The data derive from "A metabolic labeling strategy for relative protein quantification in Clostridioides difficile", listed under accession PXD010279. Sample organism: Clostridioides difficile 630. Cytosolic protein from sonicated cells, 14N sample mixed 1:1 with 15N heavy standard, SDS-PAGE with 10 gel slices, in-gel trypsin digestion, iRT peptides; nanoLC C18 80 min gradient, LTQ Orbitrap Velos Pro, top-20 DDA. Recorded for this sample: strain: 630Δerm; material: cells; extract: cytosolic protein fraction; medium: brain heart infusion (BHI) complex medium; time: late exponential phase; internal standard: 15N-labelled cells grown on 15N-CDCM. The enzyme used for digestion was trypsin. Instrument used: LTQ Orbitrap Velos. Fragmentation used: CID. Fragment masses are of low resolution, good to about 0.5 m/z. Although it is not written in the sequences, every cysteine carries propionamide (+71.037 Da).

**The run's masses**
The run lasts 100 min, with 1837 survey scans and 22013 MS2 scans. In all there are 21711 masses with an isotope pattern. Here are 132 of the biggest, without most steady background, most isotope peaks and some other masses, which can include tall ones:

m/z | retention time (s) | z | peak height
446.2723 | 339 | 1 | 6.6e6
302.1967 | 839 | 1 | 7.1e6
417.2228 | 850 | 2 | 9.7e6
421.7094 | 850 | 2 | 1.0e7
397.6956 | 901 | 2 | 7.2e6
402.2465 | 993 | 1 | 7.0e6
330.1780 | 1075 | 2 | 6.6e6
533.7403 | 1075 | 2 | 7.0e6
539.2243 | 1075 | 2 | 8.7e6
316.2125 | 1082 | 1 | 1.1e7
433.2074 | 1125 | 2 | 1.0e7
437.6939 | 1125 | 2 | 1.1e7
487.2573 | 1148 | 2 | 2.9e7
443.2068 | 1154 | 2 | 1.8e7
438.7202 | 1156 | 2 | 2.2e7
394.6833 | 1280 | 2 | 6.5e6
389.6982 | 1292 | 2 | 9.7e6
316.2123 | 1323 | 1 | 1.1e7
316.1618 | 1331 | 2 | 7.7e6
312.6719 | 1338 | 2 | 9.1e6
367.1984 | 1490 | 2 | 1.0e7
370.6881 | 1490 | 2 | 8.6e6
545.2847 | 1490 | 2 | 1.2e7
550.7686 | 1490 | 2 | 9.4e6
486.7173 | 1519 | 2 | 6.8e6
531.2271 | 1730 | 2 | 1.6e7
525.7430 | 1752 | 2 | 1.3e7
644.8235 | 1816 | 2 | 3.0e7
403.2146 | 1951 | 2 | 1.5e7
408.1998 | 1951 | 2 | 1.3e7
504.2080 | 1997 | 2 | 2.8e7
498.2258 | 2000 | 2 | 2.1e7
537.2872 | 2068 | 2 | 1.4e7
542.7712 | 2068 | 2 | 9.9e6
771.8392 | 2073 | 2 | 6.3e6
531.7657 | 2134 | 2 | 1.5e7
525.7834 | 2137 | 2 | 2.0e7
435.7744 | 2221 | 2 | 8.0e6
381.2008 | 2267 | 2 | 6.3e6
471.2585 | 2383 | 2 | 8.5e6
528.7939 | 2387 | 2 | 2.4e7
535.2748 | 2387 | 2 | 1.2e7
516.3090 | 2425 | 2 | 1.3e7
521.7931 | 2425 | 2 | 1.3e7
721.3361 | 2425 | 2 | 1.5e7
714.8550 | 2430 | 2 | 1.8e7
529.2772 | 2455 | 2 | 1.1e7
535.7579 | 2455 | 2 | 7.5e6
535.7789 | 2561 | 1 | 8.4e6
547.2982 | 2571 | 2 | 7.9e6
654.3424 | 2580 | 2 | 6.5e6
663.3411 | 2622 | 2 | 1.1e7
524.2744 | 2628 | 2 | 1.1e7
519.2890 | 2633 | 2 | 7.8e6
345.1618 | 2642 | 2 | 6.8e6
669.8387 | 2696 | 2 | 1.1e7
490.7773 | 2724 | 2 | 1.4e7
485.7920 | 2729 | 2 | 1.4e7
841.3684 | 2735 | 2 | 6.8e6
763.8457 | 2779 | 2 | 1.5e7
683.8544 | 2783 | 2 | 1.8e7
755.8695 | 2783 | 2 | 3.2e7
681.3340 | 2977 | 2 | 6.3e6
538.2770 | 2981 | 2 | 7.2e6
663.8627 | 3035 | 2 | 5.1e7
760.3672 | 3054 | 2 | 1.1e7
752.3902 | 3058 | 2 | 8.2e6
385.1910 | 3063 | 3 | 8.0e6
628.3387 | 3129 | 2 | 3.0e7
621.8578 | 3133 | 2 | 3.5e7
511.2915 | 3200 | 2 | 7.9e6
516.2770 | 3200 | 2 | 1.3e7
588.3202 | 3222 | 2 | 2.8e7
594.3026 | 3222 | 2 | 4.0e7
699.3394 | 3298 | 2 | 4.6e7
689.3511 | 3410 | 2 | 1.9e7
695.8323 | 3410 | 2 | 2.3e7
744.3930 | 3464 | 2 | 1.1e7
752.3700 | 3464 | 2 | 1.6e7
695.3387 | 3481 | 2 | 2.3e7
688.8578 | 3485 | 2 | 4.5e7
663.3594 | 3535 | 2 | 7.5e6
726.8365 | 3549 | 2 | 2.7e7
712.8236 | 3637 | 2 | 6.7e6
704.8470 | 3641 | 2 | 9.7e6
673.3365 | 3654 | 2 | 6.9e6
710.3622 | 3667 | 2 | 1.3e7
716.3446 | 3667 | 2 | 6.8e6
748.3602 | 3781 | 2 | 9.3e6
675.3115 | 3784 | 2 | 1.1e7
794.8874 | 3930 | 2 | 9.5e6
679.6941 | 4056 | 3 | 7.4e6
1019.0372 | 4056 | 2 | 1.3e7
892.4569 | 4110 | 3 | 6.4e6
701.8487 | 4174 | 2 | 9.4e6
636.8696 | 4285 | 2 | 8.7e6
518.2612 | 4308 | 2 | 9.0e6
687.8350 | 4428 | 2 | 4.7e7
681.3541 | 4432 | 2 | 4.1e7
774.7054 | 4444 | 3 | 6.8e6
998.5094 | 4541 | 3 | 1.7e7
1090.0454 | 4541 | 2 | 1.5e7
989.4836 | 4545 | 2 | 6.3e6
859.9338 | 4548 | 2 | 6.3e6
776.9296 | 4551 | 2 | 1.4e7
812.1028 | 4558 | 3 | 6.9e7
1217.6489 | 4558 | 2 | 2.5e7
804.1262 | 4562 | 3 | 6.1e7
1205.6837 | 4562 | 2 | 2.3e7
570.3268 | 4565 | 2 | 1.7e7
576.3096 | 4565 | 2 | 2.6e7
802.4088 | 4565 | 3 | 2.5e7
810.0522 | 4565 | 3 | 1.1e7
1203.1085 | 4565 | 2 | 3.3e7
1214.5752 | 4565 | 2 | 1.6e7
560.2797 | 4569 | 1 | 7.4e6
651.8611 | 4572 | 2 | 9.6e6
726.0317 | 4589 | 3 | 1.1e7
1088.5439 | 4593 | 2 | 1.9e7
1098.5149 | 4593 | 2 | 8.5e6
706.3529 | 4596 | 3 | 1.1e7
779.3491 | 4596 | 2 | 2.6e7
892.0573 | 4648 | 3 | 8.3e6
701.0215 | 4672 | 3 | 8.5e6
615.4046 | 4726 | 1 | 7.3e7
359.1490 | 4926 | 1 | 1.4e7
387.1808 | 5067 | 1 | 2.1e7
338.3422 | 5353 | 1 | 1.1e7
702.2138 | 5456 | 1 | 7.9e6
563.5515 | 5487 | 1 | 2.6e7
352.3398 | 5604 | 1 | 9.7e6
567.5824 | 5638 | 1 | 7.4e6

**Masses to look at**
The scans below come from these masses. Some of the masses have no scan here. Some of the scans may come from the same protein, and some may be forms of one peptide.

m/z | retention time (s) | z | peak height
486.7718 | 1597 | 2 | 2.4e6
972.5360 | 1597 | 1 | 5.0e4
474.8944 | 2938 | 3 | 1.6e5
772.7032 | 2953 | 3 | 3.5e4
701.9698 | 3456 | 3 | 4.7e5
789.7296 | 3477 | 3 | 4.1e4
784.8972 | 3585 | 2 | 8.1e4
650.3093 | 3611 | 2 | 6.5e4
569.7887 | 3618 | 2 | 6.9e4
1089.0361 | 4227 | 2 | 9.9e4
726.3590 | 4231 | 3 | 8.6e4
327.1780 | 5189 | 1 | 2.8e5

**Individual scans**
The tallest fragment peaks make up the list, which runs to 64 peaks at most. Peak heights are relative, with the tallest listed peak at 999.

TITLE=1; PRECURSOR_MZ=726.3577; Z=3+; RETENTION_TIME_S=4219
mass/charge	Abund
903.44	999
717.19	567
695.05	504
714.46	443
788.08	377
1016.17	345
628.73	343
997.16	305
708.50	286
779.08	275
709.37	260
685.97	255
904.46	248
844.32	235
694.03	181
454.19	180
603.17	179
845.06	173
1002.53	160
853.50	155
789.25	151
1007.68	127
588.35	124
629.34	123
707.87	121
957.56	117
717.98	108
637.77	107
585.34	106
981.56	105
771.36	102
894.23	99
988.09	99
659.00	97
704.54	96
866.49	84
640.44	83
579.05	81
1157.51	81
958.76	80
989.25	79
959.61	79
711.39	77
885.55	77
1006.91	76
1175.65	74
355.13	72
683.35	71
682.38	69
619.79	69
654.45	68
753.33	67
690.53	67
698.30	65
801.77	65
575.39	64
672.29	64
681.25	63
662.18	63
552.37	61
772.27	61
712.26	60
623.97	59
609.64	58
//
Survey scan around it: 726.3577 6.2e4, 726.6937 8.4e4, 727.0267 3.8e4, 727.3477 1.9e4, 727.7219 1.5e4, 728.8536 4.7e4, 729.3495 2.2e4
Likeliest peptide: ENEVMSVGLDTVN(+0.98)NVESLVK
Est. probability: 0.75
Runners-up: ENEVMSVGLDTVNN(+0.98)VESLVK [0.20]
Source protein: Aldehyde-alcohol dehydrogenase (adhE_1, A0AB74Q8D4)
Annotation for the leading candidate: b3-H2O 355.13 | b4-H2O 454.19 | y10²⁺ 552.37 | y5 575.39 | b11²⁺ 588.35 | b5 603.17 | b12-H2O²⁺ 628.73 | b12²⁺ 637.77 | a6 662.18 | b6-H2O 672.29 | y13²⁺ 695.05 | y7-NH3 or b7-H2O 771.36 | y15²⁺ 788.08 | b15²⁺ 801.77 | y16²⁺ 853.50 | b16²⁺ 866.49 | y8 903.44 | y8 iso1 904.46 | b18-H2O²⁺ 957.56 | y9 1002.53 | b19-H2O²⁺ 1006.91 | b19²⁺ 1016.17

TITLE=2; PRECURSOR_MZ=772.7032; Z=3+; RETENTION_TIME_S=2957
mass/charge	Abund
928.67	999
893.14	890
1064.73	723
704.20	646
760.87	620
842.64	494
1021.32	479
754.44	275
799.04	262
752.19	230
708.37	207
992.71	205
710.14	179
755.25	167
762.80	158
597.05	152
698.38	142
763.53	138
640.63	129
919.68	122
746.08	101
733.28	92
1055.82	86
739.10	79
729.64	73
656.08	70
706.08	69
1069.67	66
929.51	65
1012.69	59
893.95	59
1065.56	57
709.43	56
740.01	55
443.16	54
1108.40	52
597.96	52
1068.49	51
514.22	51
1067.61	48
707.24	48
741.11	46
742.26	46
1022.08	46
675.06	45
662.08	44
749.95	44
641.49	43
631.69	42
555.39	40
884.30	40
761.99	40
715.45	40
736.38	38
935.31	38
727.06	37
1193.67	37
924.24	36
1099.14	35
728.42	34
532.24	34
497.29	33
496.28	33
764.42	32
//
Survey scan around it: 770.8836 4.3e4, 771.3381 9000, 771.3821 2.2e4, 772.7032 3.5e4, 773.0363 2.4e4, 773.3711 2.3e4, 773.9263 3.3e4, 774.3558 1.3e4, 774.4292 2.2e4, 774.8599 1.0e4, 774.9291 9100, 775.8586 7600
Likeliest peptide: TSSGQATSGESLTGADRYETAVK
Est. probability: 0.99
Source protein: Cell surface protein cwp84 (cwp84, Q183M1)
Annotation: b5-H2O 443.16 | b6 532.24 | y11-H2O²⁺ 597.05 | y13²⁺ 706.08 | y21³⁺ or y6 710.14 | y15²⁺ 799.04 | y16²⁺ 842.64 | y17²⁺ 893.14 | y18-H2O²⁺ 919.68 | y18²⁺ 928.67 | y19²⁺ 992.71 | y20²⁺ 1021.32 | y21²⁺ 1064.73

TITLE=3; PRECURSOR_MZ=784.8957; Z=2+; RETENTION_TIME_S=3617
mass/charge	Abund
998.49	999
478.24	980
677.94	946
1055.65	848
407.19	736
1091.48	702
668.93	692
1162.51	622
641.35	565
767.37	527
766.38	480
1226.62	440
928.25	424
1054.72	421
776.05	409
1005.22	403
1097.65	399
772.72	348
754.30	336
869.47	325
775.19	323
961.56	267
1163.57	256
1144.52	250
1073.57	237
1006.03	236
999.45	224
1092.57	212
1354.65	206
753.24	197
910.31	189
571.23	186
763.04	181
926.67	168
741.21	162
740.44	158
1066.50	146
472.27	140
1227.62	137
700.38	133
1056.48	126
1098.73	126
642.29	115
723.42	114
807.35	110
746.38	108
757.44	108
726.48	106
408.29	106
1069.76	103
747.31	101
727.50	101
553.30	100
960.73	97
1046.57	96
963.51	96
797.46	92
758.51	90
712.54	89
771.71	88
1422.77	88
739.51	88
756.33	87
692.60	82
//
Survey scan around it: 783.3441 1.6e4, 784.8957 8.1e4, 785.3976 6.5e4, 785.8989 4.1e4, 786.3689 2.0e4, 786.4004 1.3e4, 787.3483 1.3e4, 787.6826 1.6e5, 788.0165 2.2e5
Likeliest peptide: TLQEVEDIYAPYK
Est. probability: 0.99
Source protein: S1 RNA-binding domain-containing protein (CD630_01450, Q18CN4)
Annotation: y3 407.19 | y3 iso1 408.29 | b4 472.27 | y4 478.24 | b5-H2O 553.30 | b5 571.23 | y5 641.35 | y5 iso1 642.29 | y11²⁺ 677.94 | b6 700.38 | y6 754.30 | p-H2O²⁺ 776.05 | y7 869.47 | y8 998.49 | y8 iso1 999.45 | b9-H2O 1073.57 | b9 1091.48 | b9 iso1 1092.57 | y9 1097.65 | y9 iso1 1098.73 | b10-H2O 1144.52 | b10 1162.51 | b10 iso1 1163.57 | y10 1226.62 | y10 iso1 1227.62 | y11 1354.65 | b12 1422.77

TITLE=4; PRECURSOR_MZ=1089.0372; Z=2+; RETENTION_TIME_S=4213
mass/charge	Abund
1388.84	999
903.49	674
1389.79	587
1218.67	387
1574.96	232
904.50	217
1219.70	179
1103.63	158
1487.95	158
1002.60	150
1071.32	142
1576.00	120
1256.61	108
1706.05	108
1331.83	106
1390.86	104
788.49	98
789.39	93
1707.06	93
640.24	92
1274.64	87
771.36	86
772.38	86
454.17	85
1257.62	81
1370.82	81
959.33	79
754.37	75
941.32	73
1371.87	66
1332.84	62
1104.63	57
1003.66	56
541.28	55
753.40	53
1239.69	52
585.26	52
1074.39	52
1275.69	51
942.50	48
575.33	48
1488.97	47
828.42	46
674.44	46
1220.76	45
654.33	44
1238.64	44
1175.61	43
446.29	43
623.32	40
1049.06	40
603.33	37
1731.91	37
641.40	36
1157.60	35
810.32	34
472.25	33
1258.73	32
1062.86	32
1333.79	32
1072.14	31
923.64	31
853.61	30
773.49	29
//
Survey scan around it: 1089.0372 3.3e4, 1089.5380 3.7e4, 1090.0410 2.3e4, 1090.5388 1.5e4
Likeliest peptide: ENEVMSVGLDTVN(+0.98)NVESLVK
Est. probability: 0.98
Source protein: Aldehyde-alcohol dehydrogenase (adhE_1, A0AB74Q8D4)
Annotation: y4 446.29 | b4-H2O 454.17 | b4 472.25 | b5-H2O 585.26 | b5 603.33 | y6 674.44 | b7-H2O 771.36 | y7 788.49 | b7 789.39 | b8-H2O 828.42 | y16²⁺ 853.61 | y8 903.49 | y8 iso1 904.50 | y9 1002.60 | y9 iso1 1003.66 | b10 1074.39 | y10 1103.63 | y10 iso1 1104.63 | b11-H2O 1157.60 | b11 1175.61 | y11 1218.67 | y11 iso1 1219.70 | b12-H2O 1256.61 | b12 1274.64 | b12 iso1 1275.69 | y12 1331.83 | y12 iso1 1332.84 | y13-H2O 1370.82 | y13-H2O iso1 1371.87 | y13 1388.84 | y13 iso1 1389.79 | y14 1487.95 | y14 iso1 1488.97 | y15 1574.96 | y15 iso1 1576.00 | y16 1706.05 | y16 iso1 1707.06 | b16 1731.91

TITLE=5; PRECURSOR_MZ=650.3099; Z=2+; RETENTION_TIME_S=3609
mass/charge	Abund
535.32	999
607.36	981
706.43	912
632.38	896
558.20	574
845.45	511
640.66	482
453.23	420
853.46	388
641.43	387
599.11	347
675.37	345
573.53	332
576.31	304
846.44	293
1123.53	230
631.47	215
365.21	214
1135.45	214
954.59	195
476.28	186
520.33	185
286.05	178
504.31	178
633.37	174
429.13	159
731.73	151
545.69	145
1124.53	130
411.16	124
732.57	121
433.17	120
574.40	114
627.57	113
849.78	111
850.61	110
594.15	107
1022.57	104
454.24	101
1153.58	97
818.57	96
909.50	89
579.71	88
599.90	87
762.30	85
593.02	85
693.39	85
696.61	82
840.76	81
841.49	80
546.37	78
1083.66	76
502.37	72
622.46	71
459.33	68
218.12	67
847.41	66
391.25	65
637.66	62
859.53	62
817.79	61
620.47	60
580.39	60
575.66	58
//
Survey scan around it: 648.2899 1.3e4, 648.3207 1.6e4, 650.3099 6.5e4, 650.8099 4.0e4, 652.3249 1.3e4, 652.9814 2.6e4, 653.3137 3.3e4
Likeliest peptide: ESETFVSEMIK
Est. probability: 0.99
Source protein: S1 RNA-binding domain-containing protein (CD630_01450, Q18CN4)
Annotation: y3 391.25 | b4-H2O 429.13 | y4-H2O 502.37 | y4 520.33 | b5-H2O 576.31 | b5 594.15 | y5 607.36 | b6-H2O 675.37 | b6 693.39 | y6 706.43 | b7-H2O 762.30 | y7 853.46 | b8 909.50 | y8 954.59 | y9 1083.66 | b10-H2O 1135.45 | b10 1153.58

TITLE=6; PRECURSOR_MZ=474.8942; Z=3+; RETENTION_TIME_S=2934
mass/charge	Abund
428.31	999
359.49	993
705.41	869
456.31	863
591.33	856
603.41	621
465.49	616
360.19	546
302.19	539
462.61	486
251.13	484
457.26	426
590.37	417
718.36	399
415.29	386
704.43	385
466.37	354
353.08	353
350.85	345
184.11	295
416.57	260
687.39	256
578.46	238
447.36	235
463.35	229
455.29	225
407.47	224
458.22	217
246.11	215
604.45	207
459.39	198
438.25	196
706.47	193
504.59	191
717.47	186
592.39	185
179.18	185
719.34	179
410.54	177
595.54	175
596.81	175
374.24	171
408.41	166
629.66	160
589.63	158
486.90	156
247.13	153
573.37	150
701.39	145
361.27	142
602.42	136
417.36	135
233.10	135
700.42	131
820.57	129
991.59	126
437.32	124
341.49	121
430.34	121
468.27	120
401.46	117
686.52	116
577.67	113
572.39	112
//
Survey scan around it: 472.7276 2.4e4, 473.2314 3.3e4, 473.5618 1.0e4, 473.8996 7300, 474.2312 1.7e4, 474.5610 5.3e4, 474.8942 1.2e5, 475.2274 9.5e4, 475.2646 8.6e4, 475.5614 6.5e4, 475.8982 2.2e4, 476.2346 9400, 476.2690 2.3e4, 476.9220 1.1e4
Likeliest peptide: none found

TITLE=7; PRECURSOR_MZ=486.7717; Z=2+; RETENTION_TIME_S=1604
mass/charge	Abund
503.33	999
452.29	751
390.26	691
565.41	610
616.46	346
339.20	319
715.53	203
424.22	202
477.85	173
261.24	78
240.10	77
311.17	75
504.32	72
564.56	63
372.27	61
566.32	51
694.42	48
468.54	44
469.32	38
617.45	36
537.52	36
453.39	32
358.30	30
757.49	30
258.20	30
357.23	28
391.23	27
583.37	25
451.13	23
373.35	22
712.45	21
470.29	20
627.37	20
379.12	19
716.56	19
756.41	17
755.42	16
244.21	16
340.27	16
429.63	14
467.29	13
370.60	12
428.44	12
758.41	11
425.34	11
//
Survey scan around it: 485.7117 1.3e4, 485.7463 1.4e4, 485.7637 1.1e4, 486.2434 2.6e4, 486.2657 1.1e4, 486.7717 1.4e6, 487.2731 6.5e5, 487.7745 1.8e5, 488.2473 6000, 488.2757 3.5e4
Likeliest peptide: EQVIIENK
Est. probability: 0.99
Source protein: Aldehyde-alcohol dehydrogenase (adhE_1, A0AB74Q8D4)
Annotation: b2-H2O 240.10 | b2 258.20 | y2 261.24 | b3-H2O 339.20 | b3 357.23 | y6²⁺ 358.30 | y3-H2O 372.27 | y3-H2O iso1 373.35 | y3 390.26 | y3 iso1 391.23 | b4-H2O 452.29 | b4 470.29 | p-H2O²⁺ 477.85 | y4 503.33 | y4 iso1 504.32 | b5-H2O 565.41 | b5 583.37 | y5 616.46 | y5 iso1 617.45 | b6-H2O 694.42 | b6 712.45 | y6 715.53 | y6 iso1 716.56

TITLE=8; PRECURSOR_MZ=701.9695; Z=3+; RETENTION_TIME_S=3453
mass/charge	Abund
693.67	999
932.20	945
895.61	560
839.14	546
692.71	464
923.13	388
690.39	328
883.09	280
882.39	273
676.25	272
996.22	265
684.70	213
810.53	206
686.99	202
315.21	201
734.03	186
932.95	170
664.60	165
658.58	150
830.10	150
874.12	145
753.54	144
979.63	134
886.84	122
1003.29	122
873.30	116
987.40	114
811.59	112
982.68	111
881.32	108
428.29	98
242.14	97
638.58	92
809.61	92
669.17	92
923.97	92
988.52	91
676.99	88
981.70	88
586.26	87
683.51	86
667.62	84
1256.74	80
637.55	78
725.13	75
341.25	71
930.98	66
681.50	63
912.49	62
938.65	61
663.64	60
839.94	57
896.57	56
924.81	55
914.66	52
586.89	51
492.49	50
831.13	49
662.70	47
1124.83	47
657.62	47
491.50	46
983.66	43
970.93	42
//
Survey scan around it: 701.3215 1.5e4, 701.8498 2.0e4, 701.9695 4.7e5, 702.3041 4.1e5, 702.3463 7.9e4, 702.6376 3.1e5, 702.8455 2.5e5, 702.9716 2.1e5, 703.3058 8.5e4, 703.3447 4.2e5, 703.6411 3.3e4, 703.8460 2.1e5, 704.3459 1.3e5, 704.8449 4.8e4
Likeliest peptide: unassigned

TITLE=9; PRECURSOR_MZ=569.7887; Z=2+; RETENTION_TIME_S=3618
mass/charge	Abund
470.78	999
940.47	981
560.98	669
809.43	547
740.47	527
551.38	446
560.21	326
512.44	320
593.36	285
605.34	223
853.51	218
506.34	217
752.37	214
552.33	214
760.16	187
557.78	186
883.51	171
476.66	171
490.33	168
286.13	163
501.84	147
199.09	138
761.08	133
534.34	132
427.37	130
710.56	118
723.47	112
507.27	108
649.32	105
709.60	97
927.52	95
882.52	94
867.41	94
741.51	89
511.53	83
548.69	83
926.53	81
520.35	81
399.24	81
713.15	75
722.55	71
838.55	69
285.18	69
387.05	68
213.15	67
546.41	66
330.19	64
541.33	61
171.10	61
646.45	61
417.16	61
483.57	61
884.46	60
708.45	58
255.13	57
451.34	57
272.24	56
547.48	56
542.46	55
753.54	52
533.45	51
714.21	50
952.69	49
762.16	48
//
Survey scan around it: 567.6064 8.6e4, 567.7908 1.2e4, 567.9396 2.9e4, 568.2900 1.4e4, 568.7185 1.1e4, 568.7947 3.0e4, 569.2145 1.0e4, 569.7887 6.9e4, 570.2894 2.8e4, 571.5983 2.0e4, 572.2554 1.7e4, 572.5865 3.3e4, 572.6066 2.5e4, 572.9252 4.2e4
Likeliest peptide: VVMGFDPAFR
Est. probability: 0.99
Source protein: S1 RNA-binding domain-containing protein (CD630_01450, Q18CN4)
Annotation: a2 171.10 | b2 199.09 | b3 330.19 | y8²⁺ 470.78 | y4 490.33 | a5 506.34 | y9²⁺ 520.35 | b5 534.34 | p-H2O²⁺ 560.98 | y5 605.34 | b6 649.32 | y6 752.37 | y6 iso1 753.54 | y7 809.43 | y8 940.47

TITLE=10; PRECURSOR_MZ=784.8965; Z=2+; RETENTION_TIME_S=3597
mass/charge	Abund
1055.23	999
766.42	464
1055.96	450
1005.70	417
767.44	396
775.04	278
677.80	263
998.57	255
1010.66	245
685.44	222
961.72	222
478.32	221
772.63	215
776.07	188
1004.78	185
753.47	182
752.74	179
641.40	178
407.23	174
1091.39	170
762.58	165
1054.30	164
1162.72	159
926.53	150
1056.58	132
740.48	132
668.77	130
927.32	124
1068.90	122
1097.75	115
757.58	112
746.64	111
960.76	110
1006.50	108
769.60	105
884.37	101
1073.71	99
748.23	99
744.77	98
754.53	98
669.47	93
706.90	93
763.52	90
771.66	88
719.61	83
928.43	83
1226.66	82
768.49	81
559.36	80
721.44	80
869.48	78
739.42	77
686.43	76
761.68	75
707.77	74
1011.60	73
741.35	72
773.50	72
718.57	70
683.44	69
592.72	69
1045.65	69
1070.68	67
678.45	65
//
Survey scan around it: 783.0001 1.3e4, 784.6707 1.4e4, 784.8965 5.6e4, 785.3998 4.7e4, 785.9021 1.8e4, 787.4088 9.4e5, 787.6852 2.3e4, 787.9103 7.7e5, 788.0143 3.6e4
The same precursor as scan 3 and at about the same time. Shared peaks include scan 3's b10, y3, y4, y5, y7, y8, y9 and y10.
Likeliest peptide: TLQEVEDIYAPYK
Est. probability: 0.99
Source protein: S1 RNA-binding domain-containing protein (CD630_01450, Q18CN4)
Annotation: y3 407.23 | y4 478.32 | y5 641.40 | b6-NH3 683.44 | y7 869.48 | y8 998.57 | y9 1097.75 | b10 1162.72 | y10 1226.66

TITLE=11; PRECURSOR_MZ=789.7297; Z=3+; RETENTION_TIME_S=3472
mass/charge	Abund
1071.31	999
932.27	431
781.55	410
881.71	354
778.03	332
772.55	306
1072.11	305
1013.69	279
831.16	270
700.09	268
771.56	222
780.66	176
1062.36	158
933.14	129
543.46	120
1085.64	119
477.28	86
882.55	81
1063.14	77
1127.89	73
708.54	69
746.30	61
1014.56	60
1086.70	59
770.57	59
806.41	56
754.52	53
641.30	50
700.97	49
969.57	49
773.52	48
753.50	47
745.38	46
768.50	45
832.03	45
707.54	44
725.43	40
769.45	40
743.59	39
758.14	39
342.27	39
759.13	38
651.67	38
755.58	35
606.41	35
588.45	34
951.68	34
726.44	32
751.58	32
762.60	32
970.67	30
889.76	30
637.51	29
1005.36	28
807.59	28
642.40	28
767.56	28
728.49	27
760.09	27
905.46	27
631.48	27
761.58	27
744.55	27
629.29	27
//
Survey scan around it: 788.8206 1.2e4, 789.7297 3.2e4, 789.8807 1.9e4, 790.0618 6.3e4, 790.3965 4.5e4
Likeliest peptide: LLDYTTVYPTDPQNDVEGAKK
Est. probability: 0.99
Source protein: S1 RNA-binding domain-containing protein (CD630_01450, Q18CN4)
Annotation: b3 342.27 | a4 477.28 | y10²⁺ 543.46 | b5 606.41 | y6 631.48 | y13²⁺ 700.09 | y14-H2O²⁺ 772.55 | y14²⁺ 781.55 | b7 806.41 | b7 iso1 807.59 | y15²⁺ 831.16 | y16²⁺ 881.71 | y17²⁺ 932.27 | b8 969.57 | b8 iso1 970.67 | y18²⁺ 1013.69 | y19-H2O²⁺ or y19-NH3²⁺ 1062.36 | y19²⁺ 1071.31 | y10 1085.64 | y10 iso1 1086.70

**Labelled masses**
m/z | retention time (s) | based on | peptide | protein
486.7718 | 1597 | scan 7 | EQVIIENK | Aldehyde-alcohol dehydrogenase (A0AB74Q8D4)
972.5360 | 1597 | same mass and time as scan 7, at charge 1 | EQVIIENK | Aldehyde-alcohol dehydrogenase (A0AB74Q8D4)
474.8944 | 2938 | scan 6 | not assigned | -
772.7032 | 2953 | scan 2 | TSSGQATSGESLTGADRYETAVK | cwp84
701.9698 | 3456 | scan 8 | not assigned | -
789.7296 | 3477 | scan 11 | LLDYTTVYPTDPQNDVEGAKK | S1 RNA-binding domain-containing protein (Q18CN4)
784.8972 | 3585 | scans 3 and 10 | TLQEVEDIYAPYK | S1 RNA-binding domain-containing protein (Q18CN4)
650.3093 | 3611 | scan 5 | ESETFVSEMIK | S1 RNA-binding domain-containing protein (Q18CN4)
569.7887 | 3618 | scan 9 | VVMGFDPAFR | S1 RNA-binding domain-containing protein (Q18CN4)
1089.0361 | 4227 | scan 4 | ENEVMSVGLDTVN(+0.98)NVESLVK | Aldehyde-alcohol dehydrogenase (A0AB74Q8D4)
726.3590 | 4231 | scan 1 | ENEVMSVGLDTVN(+0.98)NVESLVK (site uncertain) | Aldehyde-alcohol dehydrogenase (A0AB74Q8D4)
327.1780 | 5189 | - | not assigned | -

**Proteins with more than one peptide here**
- Scans 1, 4 and 7: 2 peptides of Aldehyde-alcohol dehydrogenase (adhE_1, A0AB74Q8D4). These scans cover residues 5-12 and 14-33 of its 884 residues.
- Scans 3, 5, 9, 10 and 11: 4 peptides of S1 RNA-binding domain-containing protein (CD630_01450, Q18CN4). These scans cover residues 93-105, 313-322, 336-356 and 380-390 of its 713 residues.